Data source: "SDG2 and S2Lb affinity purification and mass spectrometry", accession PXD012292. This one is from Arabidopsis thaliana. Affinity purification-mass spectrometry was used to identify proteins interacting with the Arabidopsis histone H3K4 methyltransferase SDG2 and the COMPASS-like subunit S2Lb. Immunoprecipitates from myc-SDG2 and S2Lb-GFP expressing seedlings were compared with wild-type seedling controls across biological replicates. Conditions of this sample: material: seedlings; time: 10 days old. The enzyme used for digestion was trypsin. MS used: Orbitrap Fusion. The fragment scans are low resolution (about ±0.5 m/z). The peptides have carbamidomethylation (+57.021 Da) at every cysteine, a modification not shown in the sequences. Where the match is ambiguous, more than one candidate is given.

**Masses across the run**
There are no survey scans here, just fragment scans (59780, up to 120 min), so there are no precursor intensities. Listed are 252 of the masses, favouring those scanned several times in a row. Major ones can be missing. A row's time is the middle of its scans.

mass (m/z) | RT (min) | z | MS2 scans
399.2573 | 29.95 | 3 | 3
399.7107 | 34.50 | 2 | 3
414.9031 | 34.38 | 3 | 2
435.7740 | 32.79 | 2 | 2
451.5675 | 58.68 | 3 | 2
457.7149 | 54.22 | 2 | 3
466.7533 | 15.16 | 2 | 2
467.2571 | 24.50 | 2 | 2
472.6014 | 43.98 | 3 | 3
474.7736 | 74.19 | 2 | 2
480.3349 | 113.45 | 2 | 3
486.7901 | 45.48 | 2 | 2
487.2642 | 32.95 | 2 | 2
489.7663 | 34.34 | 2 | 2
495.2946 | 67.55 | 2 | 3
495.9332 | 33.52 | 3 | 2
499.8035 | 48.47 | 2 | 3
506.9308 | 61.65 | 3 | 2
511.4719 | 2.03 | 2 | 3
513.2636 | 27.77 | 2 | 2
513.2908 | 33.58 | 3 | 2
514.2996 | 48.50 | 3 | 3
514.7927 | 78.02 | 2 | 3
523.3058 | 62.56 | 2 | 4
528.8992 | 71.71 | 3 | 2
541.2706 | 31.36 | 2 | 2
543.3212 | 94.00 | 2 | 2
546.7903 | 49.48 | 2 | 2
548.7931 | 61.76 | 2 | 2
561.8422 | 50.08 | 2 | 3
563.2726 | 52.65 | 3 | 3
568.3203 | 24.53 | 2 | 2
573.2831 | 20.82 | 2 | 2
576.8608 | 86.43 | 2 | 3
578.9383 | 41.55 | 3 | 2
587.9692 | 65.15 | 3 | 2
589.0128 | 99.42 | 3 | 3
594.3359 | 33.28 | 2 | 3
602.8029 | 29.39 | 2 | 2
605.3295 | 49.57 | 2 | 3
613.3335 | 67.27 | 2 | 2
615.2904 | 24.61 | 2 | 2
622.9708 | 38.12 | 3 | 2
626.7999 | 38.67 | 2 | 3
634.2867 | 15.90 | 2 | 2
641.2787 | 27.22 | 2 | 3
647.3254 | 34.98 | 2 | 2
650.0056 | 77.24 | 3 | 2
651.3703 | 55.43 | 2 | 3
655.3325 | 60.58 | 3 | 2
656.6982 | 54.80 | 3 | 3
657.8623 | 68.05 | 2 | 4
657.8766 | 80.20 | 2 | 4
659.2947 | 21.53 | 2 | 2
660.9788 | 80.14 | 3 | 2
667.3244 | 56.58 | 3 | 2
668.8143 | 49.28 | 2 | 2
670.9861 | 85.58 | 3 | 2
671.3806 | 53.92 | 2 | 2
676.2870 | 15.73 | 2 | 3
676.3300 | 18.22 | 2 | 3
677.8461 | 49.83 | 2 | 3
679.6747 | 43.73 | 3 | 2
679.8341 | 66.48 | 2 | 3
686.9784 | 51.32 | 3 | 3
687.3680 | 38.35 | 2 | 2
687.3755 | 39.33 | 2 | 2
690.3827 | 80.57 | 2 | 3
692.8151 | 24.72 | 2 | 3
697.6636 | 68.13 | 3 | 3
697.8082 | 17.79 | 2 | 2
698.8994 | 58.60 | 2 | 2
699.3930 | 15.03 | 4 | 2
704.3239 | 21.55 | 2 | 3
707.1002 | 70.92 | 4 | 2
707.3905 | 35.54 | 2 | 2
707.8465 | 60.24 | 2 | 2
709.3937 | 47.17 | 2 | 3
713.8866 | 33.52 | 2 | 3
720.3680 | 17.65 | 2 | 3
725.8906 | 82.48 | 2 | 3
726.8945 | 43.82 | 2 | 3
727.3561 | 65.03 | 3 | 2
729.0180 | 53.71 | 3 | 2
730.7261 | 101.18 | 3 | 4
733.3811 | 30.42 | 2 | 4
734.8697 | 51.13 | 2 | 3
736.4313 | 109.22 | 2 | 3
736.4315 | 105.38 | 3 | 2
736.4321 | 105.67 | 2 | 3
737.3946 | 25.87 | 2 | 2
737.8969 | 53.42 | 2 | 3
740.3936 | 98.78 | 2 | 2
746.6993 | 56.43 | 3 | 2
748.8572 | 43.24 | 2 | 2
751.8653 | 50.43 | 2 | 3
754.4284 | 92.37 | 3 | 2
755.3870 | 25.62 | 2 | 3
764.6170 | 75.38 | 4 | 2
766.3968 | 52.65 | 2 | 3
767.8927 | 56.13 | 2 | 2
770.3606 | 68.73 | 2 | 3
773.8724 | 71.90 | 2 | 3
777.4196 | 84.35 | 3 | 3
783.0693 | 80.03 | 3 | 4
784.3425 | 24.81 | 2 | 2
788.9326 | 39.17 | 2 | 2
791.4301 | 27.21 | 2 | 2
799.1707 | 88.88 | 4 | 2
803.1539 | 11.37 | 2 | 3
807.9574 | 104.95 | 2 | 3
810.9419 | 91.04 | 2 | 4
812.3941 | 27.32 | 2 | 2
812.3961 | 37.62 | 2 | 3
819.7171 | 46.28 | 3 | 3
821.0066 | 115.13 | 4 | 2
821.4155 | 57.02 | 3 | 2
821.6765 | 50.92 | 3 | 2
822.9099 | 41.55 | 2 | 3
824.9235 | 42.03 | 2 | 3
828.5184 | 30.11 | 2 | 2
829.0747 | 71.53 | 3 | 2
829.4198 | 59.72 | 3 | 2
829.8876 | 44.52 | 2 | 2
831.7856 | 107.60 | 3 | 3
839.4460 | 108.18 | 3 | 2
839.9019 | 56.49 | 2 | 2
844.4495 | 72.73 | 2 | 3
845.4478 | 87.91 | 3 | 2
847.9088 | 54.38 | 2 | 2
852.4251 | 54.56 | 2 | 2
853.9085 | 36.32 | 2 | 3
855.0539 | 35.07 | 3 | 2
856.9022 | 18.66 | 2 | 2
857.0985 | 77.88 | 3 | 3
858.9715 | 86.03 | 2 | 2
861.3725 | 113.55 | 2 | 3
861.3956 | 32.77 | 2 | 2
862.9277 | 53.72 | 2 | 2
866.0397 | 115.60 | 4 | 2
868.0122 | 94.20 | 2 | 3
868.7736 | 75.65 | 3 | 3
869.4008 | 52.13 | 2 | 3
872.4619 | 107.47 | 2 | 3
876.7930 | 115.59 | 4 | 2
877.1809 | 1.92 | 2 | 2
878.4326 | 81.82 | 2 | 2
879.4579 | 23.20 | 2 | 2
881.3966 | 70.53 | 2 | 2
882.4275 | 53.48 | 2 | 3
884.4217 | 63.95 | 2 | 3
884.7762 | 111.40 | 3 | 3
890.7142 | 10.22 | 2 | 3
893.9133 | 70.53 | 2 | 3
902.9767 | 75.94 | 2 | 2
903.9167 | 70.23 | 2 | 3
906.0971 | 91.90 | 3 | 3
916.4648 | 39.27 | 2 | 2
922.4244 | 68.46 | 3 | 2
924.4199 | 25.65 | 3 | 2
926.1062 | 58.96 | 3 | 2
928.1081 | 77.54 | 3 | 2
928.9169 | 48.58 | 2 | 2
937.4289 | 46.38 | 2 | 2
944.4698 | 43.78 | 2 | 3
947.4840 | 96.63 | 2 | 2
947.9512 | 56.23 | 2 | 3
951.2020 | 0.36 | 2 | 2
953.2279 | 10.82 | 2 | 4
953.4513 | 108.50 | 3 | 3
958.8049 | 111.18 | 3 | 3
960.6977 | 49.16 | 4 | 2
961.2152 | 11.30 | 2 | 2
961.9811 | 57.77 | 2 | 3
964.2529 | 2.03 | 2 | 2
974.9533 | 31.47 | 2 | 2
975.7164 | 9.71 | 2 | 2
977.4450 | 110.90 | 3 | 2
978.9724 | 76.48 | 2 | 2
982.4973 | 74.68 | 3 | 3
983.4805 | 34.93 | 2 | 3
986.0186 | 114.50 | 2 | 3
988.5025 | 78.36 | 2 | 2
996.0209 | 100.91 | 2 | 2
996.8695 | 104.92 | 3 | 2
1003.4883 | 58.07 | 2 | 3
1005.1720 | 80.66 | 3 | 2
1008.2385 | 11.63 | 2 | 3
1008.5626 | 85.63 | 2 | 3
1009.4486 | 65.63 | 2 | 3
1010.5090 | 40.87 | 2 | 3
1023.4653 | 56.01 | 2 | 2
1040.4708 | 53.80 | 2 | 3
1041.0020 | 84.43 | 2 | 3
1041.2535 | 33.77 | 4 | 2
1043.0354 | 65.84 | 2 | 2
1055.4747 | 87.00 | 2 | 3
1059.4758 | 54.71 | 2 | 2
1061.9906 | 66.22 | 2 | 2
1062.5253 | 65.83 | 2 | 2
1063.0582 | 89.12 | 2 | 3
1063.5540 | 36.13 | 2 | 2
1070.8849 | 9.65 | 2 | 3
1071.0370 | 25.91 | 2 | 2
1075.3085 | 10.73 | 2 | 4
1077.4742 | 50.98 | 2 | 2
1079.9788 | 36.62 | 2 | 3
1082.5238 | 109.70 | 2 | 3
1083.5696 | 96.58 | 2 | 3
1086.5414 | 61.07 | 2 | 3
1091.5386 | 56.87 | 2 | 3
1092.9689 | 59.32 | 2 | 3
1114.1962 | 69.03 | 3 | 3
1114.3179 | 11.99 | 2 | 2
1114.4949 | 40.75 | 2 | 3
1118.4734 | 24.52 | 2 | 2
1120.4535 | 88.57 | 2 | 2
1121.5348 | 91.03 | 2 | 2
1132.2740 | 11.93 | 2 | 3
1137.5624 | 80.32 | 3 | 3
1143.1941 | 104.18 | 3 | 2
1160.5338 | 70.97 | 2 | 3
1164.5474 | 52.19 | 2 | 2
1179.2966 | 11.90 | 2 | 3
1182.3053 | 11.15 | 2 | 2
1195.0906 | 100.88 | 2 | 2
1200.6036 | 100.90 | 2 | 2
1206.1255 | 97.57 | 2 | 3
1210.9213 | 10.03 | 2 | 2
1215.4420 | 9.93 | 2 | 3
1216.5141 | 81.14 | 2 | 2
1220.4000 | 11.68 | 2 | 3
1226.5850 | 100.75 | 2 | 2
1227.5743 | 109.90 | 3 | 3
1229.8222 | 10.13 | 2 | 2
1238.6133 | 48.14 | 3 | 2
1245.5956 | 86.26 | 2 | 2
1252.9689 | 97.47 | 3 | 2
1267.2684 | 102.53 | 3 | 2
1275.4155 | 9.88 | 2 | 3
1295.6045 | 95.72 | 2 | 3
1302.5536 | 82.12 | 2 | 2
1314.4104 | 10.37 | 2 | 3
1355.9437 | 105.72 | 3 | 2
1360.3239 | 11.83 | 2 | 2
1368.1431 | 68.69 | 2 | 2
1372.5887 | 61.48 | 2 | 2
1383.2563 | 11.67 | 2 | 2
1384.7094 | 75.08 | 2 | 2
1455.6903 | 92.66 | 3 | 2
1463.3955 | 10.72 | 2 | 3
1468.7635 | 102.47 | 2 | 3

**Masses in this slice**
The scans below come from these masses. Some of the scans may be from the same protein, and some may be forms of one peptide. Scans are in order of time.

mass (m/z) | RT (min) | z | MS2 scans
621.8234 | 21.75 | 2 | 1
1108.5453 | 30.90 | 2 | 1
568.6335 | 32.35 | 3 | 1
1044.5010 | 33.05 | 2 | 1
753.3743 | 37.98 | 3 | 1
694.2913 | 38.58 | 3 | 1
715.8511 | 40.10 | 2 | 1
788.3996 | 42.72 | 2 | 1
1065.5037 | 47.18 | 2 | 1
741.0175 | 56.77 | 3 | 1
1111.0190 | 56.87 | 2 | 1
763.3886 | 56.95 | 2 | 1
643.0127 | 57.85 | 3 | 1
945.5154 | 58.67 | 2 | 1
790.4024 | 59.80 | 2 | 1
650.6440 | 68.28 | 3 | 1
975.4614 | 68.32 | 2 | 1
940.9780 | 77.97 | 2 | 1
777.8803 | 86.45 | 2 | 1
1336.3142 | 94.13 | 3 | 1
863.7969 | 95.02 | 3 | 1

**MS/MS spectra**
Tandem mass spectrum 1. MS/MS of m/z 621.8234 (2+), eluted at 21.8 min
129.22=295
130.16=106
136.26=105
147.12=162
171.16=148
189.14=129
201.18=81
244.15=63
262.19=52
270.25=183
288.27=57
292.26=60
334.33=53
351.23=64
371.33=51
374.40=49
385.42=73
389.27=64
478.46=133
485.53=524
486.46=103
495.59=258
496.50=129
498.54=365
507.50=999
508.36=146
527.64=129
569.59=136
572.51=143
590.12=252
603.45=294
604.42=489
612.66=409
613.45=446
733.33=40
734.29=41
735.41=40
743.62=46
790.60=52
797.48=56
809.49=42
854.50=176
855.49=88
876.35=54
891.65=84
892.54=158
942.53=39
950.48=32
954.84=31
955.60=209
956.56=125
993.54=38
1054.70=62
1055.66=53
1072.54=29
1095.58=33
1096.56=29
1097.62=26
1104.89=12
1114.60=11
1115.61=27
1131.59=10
Identified fragments: 129.22 -> y1-H2O+, 147.12 -> y1+, 171.16 -> b2-H2O+, 189.14 -> b2+, 270.25 -> b3-H2O+, 288.27 -> b3+, 371.33 -> b4-H2O+, 389.27 -> b4+, 478.46 -> y8++, 569.59 -> y10-H2O++ or y4+, 612.66 -> prec-H2O++, 797.48 -> y6+, 854.50 -> y7+, 855.49 -> y7+ iso1, 950.48 -> b9-H2O+, 955.60 -> y8+, 956.56 -> y8+ iso1, 1054.70 -> y9+, 1096.56 -> b10+
Proposed peptide: STVTGVEM(ox)FKK
Confidence: 99%

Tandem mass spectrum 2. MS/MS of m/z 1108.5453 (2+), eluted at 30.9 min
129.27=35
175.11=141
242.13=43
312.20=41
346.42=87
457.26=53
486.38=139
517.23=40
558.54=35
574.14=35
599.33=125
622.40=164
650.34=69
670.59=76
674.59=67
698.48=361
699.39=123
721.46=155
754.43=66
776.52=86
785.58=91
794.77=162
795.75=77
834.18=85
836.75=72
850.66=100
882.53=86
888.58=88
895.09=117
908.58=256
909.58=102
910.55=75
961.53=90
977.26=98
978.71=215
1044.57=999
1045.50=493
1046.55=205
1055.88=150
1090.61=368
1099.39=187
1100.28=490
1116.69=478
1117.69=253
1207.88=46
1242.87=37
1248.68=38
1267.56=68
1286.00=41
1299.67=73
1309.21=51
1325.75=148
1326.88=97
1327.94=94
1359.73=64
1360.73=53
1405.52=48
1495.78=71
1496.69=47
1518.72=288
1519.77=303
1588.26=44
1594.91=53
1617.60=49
Identified fragments: 175.11 -> y1+, 242.13 -> b2+, 486.38 -> b4+, 599.33 -> b5+, 622.40 -> y5+, 670.59 -> a6+, 698.48 -> b6+, 699.39 -> b6+ iso1, 721.46 -> y6+, 882.53 -> b8+, 1044.57 -> y18++, 1099.39 -> prec-H2O++, 1495.78 -> b13+, 1496.69 -> b13+ iso1, 1518.72 -> y13+, 1519.77 -> y13+ iso1, 1594.91 -> b14+
Proposed peptide: KLEDIVPSSHNCDVPHVNR
Confidence: 99%

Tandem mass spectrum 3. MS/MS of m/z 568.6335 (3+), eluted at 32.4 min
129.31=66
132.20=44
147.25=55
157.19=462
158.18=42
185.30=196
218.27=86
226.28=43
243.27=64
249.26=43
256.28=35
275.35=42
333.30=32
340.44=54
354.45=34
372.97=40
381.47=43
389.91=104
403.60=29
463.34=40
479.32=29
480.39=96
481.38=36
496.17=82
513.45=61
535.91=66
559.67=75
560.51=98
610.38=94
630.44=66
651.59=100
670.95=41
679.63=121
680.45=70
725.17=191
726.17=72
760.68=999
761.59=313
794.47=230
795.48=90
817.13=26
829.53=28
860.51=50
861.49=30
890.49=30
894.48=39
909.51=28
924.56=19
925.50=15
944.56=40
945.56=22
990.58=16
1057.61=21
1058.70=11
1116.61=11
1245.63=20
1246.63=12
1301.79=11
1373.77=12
Identified fragments: 147.25 -> y1+, 157.19 -> a2+, 185.30 -> b2+, 256.28 -> b3+, 275.35 -> y2+, 630.44 -> y5+, 651.59 -> y11++, 725.17 -> y12++, 760.68 -> y13++, 817.13 -> y14++, 829.53 -> y7+, 944.56 -> y8+, 945.56 -> y8+ iso1, 1301.79 -> y11+
Proposed peptide: AIAFDEIDKAPEEKK
Confidence: 99%

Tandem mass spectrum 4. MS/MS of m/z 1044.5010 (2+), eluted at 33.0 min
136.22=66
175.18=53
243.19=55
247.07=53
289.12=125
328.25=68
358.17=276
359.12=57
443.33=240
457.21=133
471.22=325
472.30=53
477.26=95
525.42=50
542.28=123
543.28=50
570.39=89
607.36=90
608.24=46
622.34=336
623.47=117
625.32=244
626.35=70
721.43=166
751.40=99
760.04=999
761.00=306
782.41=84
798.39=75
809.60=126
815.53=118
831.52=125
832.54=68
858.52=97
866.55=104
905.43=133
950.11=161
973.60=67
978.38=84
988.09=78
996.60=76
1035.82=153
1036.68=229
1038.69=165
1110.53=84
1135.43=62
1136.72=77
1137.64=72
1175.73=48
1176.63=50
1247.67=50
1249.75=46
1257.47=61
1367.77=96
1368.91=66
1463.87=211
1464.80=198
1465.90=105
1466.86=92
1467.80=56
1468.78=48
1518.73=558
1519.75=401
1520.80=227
Compared with scan 2, this peptide measures about 128.09 Da lighter. Shared peaks include scan 2's y1+, y5+, y6+ and y13+. Shifted by that mass: that scan's b4+ to 358.17 (b3+ here), b5+ to 471.22 (b4+ here), b6+ to 570.39 (b5+ here).
Identified fragments: 175.18 -> y1+, 243.19 -> b2+, 289.12 -> y2+, 358.17 -> b3+, 359.12 -> b3+ iso1, 443.33 -> a4+, 471.22 -> b4+, 472.30 -> b4+ iso1, 525.42 -> y4+, 542.28 -> a5+, 570.39 -> b5+, 622.34 -> y5+, 623.47 -> y5+ iso1, 721.43 -> y6+, 760.04 -> y13++, 782.41 -> b14++, 809.60 -> y14++, 978.38 -> b9+ or y8-H2O+, 988.09 -> y17++, 996.60 -> y8+, 1035.82 -> prec-H2O++, 1110.53 -> y9+, 1247.67 -> y10+, 1518.73 -> y13+, 1519.75 -> y13+ iso1
Proposed peptide: LEDIVPSSHNCDVPHVNR
Confidence: 99%

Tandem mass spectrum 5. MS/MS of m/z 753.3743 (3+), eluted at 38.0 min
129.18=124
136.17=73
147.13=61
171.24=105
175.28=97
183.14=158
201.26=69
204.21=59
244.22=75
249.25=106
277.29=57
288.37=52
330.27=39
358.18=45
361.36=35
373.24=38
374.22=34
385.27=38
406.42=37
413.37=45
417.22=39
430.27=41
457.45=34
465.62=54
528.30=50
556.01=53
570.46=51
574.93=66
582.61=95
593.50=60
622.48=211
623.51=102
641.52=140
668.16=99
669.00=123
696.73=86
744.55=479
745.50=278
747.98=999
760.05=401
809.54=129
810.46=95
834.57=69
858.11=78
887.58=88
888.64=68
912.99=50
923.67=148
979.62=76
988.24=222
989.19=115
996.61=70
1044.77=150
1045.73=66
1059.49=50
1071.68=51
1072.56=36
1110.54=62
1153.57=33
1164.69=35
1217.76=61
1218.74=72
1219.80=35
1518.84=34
Relative to scan 2, the neutral mass is about 42.03 Da heavier. Recurring here: that scan's y1+, y5+, y13+ and y18++. Moved by the same mass: that scan's b4+ to 528.30, b5+ to 641.52.
Identified fragments: 171.24 -> b1+, 175.28 -> y1+, 361.36 -> y6++, 385.27 -> a3+, 413.37 -> b3+, 528.30 -> b4+, 556.01 -> y9++, 574.93 -> b10++, 622.48 -> y5+, 623.51 -> y5+ iso1, 641.52 -> b5+, 668.16 -> y11++, 760.05 -> y13++, 809.54 -> y14++ or a7+, 923.67 -> y16++, 988.24 -> y17++, 996.61 -> y8+, 1044.77 -> y18++, 1110.54 -> y9+, 1518.84 -> y13+
Proposed peptide: (ac)-KLEDIVPSSHNCDVPHVNR
Confidence: 75%

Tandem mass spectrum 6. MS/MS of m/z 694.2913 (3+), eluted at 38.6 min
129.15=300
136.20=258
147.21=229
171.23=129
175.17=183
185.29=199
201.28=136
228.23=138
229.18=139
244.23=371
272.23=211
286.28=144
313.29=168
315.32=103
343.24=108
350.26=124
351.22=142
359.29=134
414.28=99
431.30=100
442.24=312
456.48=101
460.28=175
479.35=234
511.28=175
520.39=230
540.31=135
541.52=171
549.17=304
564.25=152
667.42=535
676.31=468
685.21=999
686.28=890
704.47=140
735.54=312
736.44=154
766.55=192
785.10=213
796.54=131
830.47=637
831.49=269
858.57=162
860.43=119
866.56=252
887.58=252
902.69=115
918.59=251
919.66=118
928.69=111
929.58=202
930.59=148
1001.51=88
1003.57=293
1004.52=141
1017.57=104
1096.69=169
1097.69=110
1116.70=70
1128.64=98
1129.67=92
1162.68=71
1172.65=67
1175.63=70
Identified fragments: 129.15 -> y1-H2O+, 136.20 -> imm(Y), 147.21 -> y1+, 175.17 -> a2+, 244.23 -> y2+, 315.32 -> y3+, 350.26 -> b3+, 414.28 -> y4+, 511.28 -> y5-NH3+, 540.31 -> b8++, 735.54 -> y12++, 785.10 -> y13++, 866.56 -> y14++, 1162.68 -> y10+
Proposed peptide: SDM(ox)YVFCCSYSHNVAPK
Confidence: 99%

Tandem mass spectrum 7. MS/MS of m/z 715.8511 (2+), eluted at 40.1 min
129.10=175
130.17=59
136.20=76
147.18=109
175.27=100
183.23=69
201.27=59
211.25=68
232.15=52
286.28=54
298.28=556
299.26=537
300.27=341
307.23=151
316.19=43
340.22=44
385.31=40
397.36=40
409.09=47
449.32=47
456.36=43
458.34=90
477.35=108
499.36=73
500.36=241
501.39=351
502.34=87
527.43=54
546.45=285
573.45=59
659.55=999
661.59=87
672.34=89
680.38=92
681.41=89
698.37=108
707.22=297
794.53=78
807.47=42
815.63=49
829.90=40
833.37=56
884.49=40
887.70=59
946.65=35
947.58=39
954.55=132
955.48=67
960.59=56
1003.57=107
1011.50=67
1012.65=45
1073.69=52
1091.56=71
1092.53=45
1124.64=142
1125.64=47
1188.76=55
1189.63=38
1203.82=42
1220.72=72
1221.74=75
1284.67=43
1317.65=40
Identified fragments: 129.10 -> y1-H2O+, 147.18 -> y1+, 183.23 -> a2+, 211.25 -> b2+, 307.23 -> y2+, 340.22 -> b3+, 449.32 -> a4+, 477.35 -> y4+ or b4+, 546.45 -> y9++, 659.55 -> y11++, 681.41 -> y6+, 707.22 -> prec-H2O++, 794.53 -> y7+, 807.47 -> b7+, 954.55 -> y8+ or b8+, 1011.50 -> b9+, 1012.65 -> b9+ iso1, 1091.56 -> y9+, 1092.53 -> y9+ iso1, 1124.64 -> b10+, 1125.64 -> b10+ iso1, 1220.72 -> y10+, 1284.67 -> b11+, 1317.65 -> y11+
Proposed peptide: IPEHCLGFGLCK
Confidence: 99%

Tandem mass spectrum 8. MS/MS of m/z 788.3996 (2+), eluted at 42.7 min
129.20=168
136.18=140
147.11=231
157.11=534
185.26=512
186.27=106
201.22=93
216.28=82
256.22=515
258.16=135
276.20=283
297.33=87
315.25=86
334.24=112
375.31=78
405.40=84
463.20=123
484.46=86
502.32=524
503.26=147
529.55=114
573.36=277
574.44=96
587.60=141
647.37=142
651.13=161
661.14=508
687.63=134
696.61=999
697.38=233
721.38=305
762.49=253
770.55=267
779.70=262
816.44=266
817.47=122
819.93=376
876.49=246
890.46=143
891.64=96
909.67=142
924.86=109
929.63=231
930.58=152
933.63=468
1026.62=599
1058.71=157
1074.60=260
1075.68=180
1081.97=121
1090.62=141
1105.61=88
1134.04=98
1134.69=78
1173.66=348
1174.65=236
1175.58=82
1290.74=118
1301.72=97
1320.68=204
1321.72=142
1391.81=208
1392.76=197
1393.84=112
Relative to scan 3, this peptide measures about 128.09 Da lighter. Recurring here: scan 3's b2+, b3+ and y1+. Moved by the same mass, divided by the ion's charge: that scan's y5+ to 502.32 (y4+ here), y8+ to 816.44 (y7+ here), y11+ to 1173.66 (y10+ here), y11++ to 587.60 (y10++ here), y12++ to 661.14 (y11++ here).
Identified fragments: 129.20 -> y1-H2O+, 147.11 -> y1+, 157.11 -> a2+, 185.26 -> b2+, 256.22 -> b3+, 258.16 -> y2-H2O+, 276.20 -> y2+, 375.31 -> a4+, 405.40 -> y3+, 502.32 -> y4+, 503.26 -> y4+ iso1, 573.36 -> y5+, 574.44 -> y5+ iso1, 587.60 -> y10++, 647.37 -> b6+, 661.14 -> y11++, 696.61 -> y12++, 779.70 -> prec-H2O++, 816.44 -> y7+, 817.47 -> y7+ iso1, 929.63 -> y8+, 930.58 -> y8+ iso1, 1058.71 -> y9+, 1074.60 -> b10+, 1075.68 -> b10+ iso1, 1173.66 -> y10+, 1174.65 -> y10+ iso1, 1320.68 -> y11+, 1321.72 -> y11+ iso1, 1391.81 -> y12+, 1392.76 -> y12+ iso1
Proposed peptide: AIAFDEIDKAPEEK
Confidence: 99%

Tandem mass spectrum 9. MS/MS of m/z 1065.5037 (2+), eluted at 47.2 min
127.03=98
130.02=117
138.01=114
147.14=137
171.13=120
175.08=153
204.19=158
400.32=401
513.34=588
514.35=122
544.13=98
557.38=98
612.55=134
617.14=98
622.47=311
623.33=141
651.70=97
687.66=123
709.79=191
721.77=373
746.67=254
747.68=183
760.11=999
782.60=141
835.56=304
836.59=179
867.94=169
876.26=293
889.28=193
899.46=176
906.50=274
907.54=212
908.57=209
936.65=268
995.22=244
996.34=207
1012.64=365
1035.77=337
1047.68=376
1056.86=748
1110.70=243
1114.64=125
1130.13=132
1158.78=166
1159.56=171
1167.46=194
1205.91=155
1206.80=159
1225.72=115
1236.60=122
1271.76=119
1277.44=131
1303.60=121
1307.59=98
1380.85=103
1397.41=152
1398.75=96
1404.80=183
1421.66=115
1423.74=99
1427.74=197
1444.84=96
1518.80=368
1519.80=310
Relative to scan 4, this peptide measures about 42.01 Da heavier. Recurring here: scan 4's y1+, y5+, y6+, y9+, y13+ and y13++. Shifted by that mass: that scan's b3+ to 400.32, b4+ to 513.34, b5+ to 612.55.
Identified fragments: 175.08 -> y1+, 400.32 -> b3+, 513.34 -> b4+, 514.35 -> b4+ iso1, 612.55 -> b5+, 622.47 -> y5+, 623.33 -> y5+ iso1, 721.77 -> y6+, 760.11 -> y13++, 1056.86 -> prec-H2O++, 1110.70 -> y9+, 1404.80 -> y12-NH3+, 1421.66 -> y12+, 1518.80 -> y13+, 1519.80 -> y13+ iso1
Proposed peptide: (ac)-LEDIVPSSHNCDVPHVNR
Confidence: 85%

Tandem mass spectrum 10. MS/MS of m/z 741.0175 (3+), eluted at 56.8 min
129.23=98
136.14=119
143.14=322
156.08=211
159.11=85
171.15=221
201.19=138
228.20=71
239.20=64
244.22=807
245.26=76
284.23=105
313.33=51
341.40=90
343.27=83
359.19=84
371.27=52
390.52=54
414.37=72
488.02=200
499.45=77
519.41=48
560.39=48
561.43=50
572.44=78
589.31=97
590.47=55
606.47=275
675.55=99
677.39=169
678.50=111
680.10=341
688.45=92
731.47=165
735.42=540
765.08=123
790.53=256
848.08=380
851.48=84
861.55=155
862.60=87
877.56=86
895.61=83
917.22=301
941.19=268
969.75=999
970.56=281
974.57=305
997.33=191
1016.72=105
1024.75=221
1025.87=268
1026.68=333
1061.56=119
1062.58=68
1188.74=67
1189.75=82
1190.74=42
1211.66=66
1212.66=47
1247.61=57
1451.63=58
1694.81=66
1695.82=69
Identified fragments: 129.23 -> y1-H2O+, 143.14 -> a2+, 159.11 -> imm(W), 171.15 -> b2+, 244.22 -> y2+, 284.23 -> b3+, 313.33 -> a4+, 341.40 -> b4+, 359.19 -> y3+, 488.02 -> y9++, 499.45 -> a5+, 519.41 -> y4+, 589.31 -> y5-NH3+, 606.47 -> y5+, 675.55 -> y12++, 677.39 -> y6+, 735.42 -> prec-H2O+++, 790.53 -> y7+ or y14++, 848.08 -> y15++, 877.56 -> y8+, 941.19 -> y16++, 969.75 -> y17++, 974.57 -> y9+, 1025.87 -> y18++, 1061.56 -> y10+, 1062.58 -> y10+ iso1, 1189.75 -> y11+, 1190.74 -> y11+ iso1, 1247.61 -> b11+, 1694.81 -> y15+, 1695.82 -> y15+ iso1
Proposed peptide: GLLGWDETCKSPSLASCDPK
Confidence: 99%

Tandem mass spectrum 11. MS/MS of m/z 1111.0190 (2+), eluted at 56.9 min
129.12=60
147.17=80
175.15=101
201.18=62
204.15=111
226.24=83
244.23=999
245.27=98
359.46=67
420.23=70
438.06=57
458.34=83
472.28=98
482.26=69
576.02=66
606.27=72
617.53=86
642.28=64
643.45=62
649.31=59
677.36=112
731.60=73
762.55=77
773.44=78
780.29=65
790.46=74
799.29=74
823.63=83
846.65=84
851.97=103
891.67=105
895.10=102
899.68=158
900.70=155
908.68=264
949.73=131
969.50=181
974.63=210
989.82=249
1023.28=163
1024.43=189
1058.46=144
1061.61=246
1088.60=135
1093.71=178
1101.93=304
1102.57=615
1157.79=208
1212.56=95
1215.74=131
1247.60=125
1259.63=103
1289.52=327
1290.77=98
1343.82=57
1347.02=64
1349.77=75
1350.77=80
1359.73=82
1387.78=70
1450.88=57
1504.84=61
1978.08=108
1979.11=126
The same neutral mass as scan 10, in a different charge state and at about the same time. The peaks in common include that scan's b11+, y2+, y3+, y5+, y6+, y9+, y10+ and y17++.
Identified fragments: 129.12 -> y1-H2O+, 147.17 -> y1+, 226.24 -> y2-H2O+, 244.23 -> y2+, 359.46 -> y3+, 606.27 -> y5+, 642.28 -> b6+, 677.36 -> y6+, 773.44 -> y7-NH3+, 790.46 -> y7+, 851.97 -> b16++, 969.50 -> y17++, 974.63 -> y9+, 1061.61 -> y10+, 1101.93 -> prec-H2O++, 1247.60 -> b11+, 1349.77 -> y12+, 1450.88 -> y13+, 1978.08 -> b18+, 1979.11 -> b18+ iso1
Proposed peptide: GLLGWDETCKSPSLASCDPK
Confidence: 99%

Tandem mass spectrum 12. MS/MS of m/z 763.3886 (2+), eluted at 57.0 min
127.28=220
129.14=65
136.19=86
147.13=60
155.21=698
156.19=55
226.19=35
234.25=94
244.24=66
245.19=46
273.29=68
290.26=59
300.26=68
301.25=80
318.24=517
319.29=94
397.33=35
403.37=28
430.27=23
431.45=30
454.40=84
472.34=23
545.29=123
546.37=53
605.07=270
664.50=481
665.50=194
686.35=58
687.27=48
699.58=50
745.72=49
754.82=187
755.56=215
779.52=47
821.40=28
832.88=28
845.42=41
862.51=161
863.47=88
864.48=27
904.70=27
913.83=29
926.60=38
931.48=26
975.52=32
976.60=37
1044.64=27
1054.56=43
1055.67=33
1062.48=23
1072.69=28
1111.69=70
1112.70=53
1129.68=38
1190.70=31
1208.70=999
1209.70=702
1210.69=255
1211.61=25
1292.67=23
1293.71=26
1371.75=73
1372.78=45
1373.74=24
Identified fragments: 127.28 -> a1+, 129.14 -> y1-H2O+, 136.19 -> imm(Y), 147.13 -> y1+, 155.21 -> b1+, 234.25 -> y2+, 290.26 -> a2+, 300.26 -> b2-H2O+, 301.25 -> b2-NH3+, 318.24 -> b2+, 454.40 -> y4+ or b4-H2O+, 472.34 -> b4+, 605.07 -> y12++, 664.50 -> y6+, 665.50 -> y6+ iso1, 779.52 -> y7+, 845.42 -> b8-NH3+, 862.51 -> b8+, 863.47 -> b8+ iso1, 926.60 -> y8+, 1044.64 -> a10+, 1072.69 -> b10+, 1129.68 -> b11+, 1190.70 -> y12-H2O+, 1208.70 -> y12+, 1209.70 -> y12+ iso1, 1292.67 -> b12+, 1371.75 -> y13+, 1372.78 -> y13+ iso1
Proposed peptide: (+26)-KYPGGAFDPLGYSK
Confidence: 85%

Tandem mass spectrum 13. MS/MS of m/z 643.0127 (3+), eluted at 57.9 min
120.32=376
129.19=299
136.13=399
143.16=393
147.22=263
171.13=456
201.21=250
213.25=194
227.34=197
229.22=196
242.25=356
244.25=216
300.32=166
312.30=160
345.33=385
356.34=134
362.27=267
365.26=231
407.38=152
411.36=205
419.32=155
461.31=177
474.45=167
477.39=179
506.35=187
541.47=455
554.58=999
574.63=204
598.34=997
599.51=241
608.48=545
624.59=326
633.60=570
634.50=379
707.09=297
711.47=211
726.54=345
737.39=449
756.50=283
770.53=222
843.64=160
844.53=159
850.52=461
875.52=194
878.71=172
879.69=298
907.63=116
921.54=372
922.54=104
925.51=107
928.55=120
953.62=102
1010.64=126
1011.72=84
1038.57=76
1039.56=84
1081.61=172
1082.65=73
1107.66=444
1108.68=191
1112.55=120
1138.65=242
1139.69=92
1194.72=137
Identified fragments: 120.32 -> imm(F), 143.16 -> a2+, 171.13 -> b2+, 242.25 -> b3+, 345.33 -> y3+, 477.39 -> y8++, 554.58 -> y10++, 633.60 -> y12++, 726.54 -> y14++, 843.64 -> y16++, 928.55 -> y18++, 953.62 -> y8+, 1010.64 -> y9+, 1011.72 -> y9+ iso1, 1107.66 -> y10+, 1108.68 -> y10+ iso1, 1194.72 -> y11+
Proposed peptide: AVAFSSVASPGPVFQHGLR
Confidence: 99%

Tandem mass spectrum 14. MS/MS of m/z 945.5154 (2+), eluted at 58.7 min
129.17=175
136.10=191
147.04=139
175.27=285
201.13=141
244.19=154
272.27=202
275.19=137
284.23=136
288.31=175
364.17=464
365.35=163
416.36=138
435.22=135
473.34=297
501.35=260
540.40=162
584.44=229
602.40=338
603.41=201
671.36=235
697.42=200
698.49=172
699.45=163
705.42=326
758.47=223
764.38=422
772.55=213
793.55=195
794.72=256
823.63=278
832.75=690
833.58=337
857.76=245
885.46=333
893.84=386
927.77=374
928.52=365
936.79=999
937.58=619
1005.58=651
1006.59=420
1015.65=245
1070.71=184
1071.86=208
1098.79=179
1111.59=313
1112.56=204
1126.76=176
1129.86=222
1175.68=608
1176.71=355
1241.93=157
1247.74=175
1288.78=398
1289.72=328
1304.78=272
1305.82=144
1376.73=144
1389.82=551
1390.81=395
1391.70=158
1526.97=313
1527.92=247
Identified fragments: 175.27 -> y1+, 288.31 -> y2+, 364.17 -> b3+, 365.35 -> b3+ iso1, 473.34 -> a4+, 501.35 -> b4+, 584.44 -> b5-H2O+, 602.40 -> b5+, 697.42 -> b6-H2O+, 764.38 -> y13++, 772.55 -> b7+, 793.55 -> y6+, 823.63 -> y14-H2O++, 832.75 -> y14++, 885.46 -> b8+, 936.79 -> prec-H2O++, 1005.58 -> y8+, 1006.59 -> y8+ iso1, 1175.68 -> y10+, 1176.71 -> y10+ iso1, 1288.78 -> y11+, 1289.72 -> y11+ iso1, 1389.82 -> y12+, 1390.81 -> y12+ iso1, 1526.97 -> y13+, 1527.92 -> y13+ iso1
Proposed peptide: ILHHTIGLPDFTQELR
Confidence: 99%

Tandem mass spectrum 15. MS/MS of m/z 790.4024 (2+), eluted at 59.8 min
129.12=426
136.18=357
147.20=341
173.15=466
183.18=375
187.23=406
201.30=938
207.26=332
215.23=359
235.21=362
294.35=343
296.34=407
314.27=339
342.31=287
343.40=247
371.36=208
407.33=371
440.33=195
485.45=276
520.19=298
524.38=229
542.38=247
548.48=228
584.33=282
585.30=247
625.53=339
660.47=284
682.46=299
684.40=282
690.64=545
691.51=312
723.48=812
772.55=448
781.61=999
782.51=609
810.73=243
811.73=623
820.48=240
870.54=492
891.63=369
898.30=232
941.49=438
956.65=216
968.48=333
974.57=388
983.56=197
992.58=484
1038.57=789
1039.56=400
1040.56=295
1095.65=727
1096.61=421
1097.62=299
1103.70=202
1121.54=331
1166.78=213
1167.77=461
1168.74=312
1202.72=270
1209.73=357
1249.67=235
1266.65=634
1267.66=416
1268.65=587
Identified fragments: 129.12 -> y1-H2O+, 147.20 -> y1+, 173.15 -> a2+, 183.18 -> b2-H2O+, 201.30 -> b2+, 294.35 -> y2+, 296.34 -> b3-H2O+, 314.27 -> b3+, 371.36 -> b4+, 407.33 -> y3+, 485.45 -> b5+, 520.19 -> y9++, 524.38 -> b6-H2O+, 542.38 -> b6+, 548.48 -> y10++, 682.46 -> a8+, 690.64 -> y13++, 723.48 -> y6+, 781.61 -> prec-H2O++, 870.54 -> y7+, 941.49 -> y8+, 1038.57 -> y9+, 1039.56 -> y9+ iso1, 1095.65 -> y10+, 1096.61 -> y10+ iso1, 1209.73 -> y11+, 1249.67 -> y12-NH3+, 1266.65 -> y12+, 1267.66 -> y12+ iso1
Proposed peptide: VTIGNGPAFGCVLM(ox)K
Confidence: 99%

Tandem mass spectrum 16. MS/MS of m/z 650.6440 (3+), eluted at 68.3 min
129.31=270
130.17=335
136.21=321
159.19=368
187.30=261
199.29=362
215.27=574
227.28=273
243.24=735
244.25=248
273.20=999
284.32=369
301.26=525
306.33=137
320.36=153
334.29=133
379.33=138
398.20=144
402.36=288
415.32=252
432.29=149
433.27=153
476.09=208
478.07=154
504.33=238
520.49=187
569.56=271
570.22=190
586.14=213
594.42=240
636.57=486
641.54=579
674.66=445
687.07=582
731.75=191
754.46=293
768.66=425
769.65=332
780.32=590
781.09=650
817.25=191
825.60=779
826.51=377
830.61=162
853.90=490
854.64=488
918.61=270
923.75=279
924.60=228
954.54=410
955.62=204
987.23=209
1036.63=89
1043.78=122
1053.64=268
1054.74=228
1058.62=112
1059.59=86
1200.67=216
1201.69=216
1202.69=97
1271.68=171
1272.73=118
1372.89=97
Identified fragments: 130.17 -> y1-NH3+, 136.21 -> imm(Y), 159.19 -> imm(W), 273.20 -> a2+, 301.26 -> b2+, 398.20 -> b3-NH3+, 415.32 -> b3+, 478.07 -> y9++, 504.33 -> y5+, 636.57 -> y12++, 641.54 -> y6+, 687.07 -> y13++, 754.46 -> y7+, 768.66 -> y14++, 781.09 -> b13++, 825.60 -> y15++ or y8+, 918.61 -> y16++, 954.54 -> y9+, 955.62 -> y9+ iso1, 1036.63 -> y10-NH3+, 1053.64 -> y10+, 1054.74 -> y10+ iso1, 1200.67 -> y11+, 1271.68 -> y12+, 1272.73 -> y12+ iso1, 1372.89 -> y13+
Proposed peptide: NWNYTAFVEAIHNGEGK
Confidence: 99%

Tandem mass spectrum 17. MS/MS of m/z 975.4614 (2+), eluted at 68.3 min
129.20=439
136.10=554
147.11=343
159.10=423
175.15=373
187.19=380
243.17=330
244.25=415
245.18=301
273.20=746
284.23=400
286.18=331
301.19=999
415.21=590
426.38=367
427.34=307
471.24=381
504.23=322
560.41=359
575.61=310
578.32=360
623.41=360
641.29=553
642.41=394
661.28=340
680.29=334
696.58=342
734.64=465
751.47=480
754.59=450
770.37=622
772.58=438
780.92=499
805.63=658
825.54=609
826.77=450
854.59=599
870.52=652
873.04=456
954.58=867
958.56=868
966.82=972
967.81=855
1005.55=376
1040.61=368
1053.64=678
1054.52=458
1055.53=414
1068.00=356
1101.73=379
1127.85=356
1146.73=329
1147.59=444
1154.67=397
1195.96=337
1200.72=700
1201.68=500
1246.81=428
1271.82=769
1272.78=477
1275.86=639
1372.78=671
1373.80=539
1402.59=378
Same neutral mass as scan 16, at another charge and at about the same time. Shared peaks include scan 16's y5+, y6+, y7+, y9+, y10+, y11+, y12+ and y13+.
Identified fragments: 129.20 -> y1-H2O+, 136.10 -> imm(Y), 147.11 -> y1+, 159.10 -> imm(W), 273.20 -> a2+, 284.23 -> b2-NH3+, 301.19 -> b2+, 415.21 -> b3+, 504.23 -> y5+, 578.32 -> b4+, 641.29 -> y6+, 754.59 -> y7+, 825.54 -> y8+, 954.58 -> y9+, 966.82 -> prec-H2O++, 1053.64 -> y10+, 1054.52 -> y10+ iso1, 1200.72 -> y11+, 1201.68 -> y11+ iso1, 1271.82 -> y12+, 1272.78 -> y12+ iso1, 1372.78 -> y13+, 1373.80 -> y13+ iso1
Proposed peptide: NWNYTAFVEAIHNGEGK
Confidence: 99%

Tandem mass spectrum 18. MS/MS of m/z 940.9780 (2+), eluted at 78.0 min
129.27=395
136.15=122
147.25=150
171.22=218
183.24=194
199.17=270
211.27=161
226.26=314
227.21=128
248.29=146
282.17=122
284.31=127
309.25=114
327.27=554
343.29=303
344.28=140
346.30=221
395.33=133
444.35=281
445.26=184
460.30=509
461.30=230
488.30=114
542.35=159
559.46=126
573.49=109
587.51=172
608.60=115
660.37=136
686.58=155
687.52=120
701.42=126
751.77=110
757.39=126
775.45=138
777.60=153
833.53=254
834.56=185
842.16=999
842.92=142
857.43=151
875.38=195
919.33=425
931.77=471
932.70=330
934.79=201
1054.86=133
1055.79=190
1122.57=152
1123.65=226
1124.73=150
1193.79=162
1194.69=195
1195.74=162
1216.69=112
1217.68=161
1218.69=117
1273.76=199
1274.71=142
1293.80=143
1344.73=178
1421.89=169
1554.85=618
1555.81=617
Identified fragments: 129.27 -> y1-H2O+, 136.15 -> imm(Y), 147.25 -> y1+, 171.22 -> a2+, 199.17 -> b2+, 248.29 -> y2+, 309.25 -> b3-H2O+, 327.27 -> b3+, 395.33 -> y3+, 542.35 -> y4+, 608.60 -> b6+, 842.16 -> y13++, 931.77 -> prec-H2O++, 1273.76 -> y9+, 1274.71 -> y9+ iso1, 1344.73 -> y10+, 1554.85 -> y12+, 1555.81 -> y12+ iso1
Proposed peptide: TPKPIAYFEYEFFTK
Confidence: 99%

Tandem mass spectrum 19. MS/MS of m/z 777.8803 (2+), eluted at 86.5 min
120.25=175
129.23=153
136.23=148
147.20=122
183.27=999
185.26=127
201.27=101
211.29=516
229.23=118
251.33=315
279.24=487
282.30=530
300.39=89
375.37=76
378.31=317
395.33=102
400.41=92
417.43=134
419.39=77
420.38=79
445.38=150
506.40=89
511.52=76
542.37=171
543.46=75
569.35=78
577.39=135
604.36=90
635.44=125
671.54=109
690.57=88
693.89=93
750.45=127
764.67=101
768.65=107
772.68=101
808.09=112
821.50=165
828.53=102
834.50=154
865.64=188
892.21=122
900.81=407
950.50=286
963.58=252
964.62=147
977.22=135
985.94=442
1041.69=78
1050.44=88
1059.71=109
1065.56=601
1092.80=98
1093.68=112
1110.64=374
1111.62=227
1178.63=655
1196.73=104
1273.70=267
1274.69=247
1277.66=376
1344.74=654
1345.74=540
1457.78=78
Compared with scan 18, the neutral mass is about 326.20 Da lighter. The peaks in common include that scan's y1+, y3+, y4+, y9+ and y10+. Shifted by that mass: scan 18's b6+ to 282.30 (b3+ here).
Identified fragments: 120.25 -> imm(F), 129.23 -> y1-H2O+, 136.23 -> imm(Y), 147.20 -> y1+, 183.27 -> a2+, 211.29 -> b2+, 282.30 -> b3+, 378.31 -> y3-NH3+, 395.33 -> y3+, 417.43 -> a4+, 445.38 -> b4+, 542.37 -> y4+, 543.46 -> y4+ iso1, 671.54 -> y5+, 834.50 -> y6+, 963.58 -> y7+, 964.62 -> y7+ iso1, 1093.68 -> y8-NH3+, 1110.64 -> y8+, 1111.62 -> y8+ iso1, 1273.70 -> y9+, 1274.69 -> y9+ iso1, 1344.74 -> y10+, 1345.74 -> y10+ iso1, 1457.78 -> y11+
Proposed peptide: PIAYFEYEFFTK
Confidence: 99%

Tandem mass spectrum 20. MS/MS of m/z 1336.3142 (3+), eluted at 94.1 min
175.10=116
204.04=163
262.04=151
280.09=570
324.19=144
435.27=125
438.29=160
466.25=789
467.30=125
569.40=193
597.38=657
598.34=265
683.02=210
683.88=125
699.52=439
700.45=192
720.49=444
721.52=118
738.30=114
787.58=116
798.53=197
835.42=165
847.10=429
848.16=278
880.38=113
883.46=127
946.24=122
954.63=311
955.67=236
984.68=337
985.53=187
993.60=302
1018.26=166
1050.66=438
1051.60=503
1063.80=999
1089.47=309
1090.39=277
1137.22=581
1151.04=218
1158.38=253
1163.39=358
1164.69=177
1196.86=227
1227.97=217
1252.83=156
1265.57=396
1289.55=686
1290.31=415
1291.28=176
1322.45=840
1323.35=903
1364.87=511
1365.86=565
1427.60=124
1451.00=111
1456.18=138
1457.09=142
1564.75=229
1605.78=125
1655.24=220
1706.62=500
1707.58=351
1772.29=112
Identified fragments: 175.10 -> y1+, 280.09 -> b3+, 438.29 -> a4+, 466.25 -> b4+, 467.30 -> b4+ iso1, 569.40 -> a5+, 597.38 -> b5+, 598.34 -> b5+ iso1, 683.02 -> y13++, 699.52 -> y6+, 700.45 -> y6+ iso1, 798.53 -> y7+, 847.10 -> b15++, 880.38 -> b8+, 954.63 -> b18++, 984.68 -> y9+, 985.53 -> y9+ iso1, 1050.66 -> y20++, 1089.47 -> b21++, 1158.38 -> y23++, 1322.45 -> b25++, 1364.87 -> y13+, 1427.60 -> b27++, 1564.75 -> y30++, 1655.24 -> b32++
Proposed peptide: AAHWMPGEPRPAYLDGSAPGDFGFDPLGLGEVPANLER
Confidence: 90%

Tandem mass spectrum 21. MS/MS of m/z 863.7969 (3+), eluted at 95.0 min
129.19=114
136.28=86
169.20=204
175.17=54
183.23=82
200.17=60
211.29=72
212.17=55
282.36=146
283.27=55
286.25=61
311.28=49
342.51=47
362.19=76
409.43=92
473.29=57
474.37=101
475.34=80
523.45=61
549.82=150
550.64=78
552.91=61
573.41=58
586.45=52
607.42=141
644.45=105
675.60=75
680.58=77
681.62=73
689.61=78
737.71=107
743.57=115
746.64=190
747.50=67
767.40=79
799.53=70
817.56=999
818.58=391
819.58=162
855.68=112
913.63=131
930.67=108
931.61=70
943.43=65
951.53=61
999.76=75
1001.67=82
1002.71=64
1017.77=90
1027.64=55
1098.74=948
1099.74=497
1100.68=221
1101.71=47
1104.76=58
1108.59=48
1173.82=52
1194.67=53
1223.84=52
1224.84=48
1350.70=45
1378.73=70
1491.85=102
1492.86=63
Identified fragments: 136.28 -> imm(Y), 175.17 -> y1+, 523.45 -> b5-H2O+, 549.82 -> y10++, 552.91 -> b10++, 607.42 -> y5+, 737.71 -> b13-H2O++, 743.57 -> y13++, 746.64 -> b13++, 817.56 -> y7+ or b7+, 913.63 -> y8-NH3+, 930.67 -> y8+, 931.61 -> y8+ iso1, 1001.67 -> y9+, 1002.71 -> y9+ iso1, 1017.77 -> b9+, 1098.74 -> y10+, 1099.74 -> y10+ iso1, 1104.76 -> b10+, 1378.73 -> b12+, 1491.85 -> b13+, 1492.86 -> b13+ iso1
Proposed peptide: ESKPVYISISCNLPAIPLPTFSR
Confidence: 99%

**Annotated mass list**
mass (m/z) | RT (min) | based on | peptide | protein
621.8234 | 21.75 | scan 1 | STVTGVEM(ox)FKK | TUFA
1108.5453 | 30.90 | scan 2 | KLEDIVPSSHNCDVPHVNR | ELF5A-2 (or a close relative)
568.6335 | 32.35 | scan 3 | AIAFDEIDKAPEEKK | TUFA
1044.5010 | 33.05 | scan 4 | LEDIVPSSHNCDVPHVNR | ELF5A-2 (or a close relative)
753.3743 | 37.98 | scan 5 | (ac)-KLEDIVPSSHNCDVPHVNR (uncertain) | ELF5A-2 (or a close relative), if the peptide is right
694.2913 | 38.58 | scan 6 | SDM(ox)YVFCCSYSHNVAPK | GDI1 (or a close relative)
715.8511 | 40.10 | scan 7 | IPEHCLGFGLCK | At1g78850 (or a close relative)
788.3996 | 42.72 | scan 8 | AIAFDEIDKAPEEK | TUFA
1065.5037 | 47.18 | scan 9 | (ac)-LEDIVPSSHNCDVPHVNR | ELF5A-2 (or a close relative)
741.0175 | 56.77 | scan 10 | GLLGWDETCKSPSLASCDPK | At1g78850
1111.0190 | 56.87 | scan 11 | GLLGWDETCKSPSLASCDPK | At1g78850
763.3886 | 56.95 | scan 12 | (+26)-KYPGGAFDPLGYSK | LHCA1
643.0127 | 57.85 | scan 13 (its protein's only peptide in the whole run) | AVAFSSVASPGPVFQHGLR | At2g20020 (rests on one peptide)
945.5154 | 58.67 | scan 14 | ILHHTIGLPDFTQELR | PDC2
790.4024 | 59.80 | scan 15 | VTIGNGPAFGCVLM(ox)K | PDC2
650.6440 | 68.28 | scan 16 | NWNYTAFVEAIHNGEGK | PDC2
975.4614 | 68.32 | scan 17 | NWNYTAFVEAIHNGEGK | PDC2
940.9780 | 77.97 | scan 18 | TPKPIAYFEYEFFTK | At1g78850
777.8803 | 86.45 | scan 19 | PIAYFEYEFFTK | At1g78850
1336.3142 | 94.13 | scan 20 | AAHWMPGEPRPAYLDGSAPGDFGFDPLGLGEVPANLER | LHCA1
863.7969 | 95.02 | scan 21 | ESKPVYISISCNLPAIPLPTFSR | PDC2

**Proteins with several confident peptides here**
- Scans 1, 3 and 8: 3 peptides of Elongation factor Tu, mitochondrial (TUFA, Q9ZT91). These scans cover residues 99-113 and 314-324 of its 454 residues.
- Scans 2, 4 and 9: 2 peptides of Eukaryotic translation initiation factor 5A-2 (ELF5A-2, Q93VP3). These scans cover residues 69-87 of its 159 residues. Each could also come from a close relative. Scan 5 may belong here too.
- Scans 7, 10, 11, 18 and 19: 4 peptides of EP1-like glycoprotein 3 (At1g78850, Q9ZVA4). These scans cover residues 211-225, 317-328 and 340-359 of its 441 residues. 1 of the peptides could also come from a close relative.
- Scans 12 and 20: 2 peptides of Chlorophyll a-b binding protein 6, chloroplastic (LHCA1, Q01667). These scans cover residues 45-82 and 166-179 of its 241 residues.
- Scans 14, 15, 16, 17 and 21: 4 peptides of Pyruvate decarboxylase 2 (PDC2, Q9FFT4). These scans cover residues 153-168, 200-222, 356-370 and 530-546 of its 607 residues.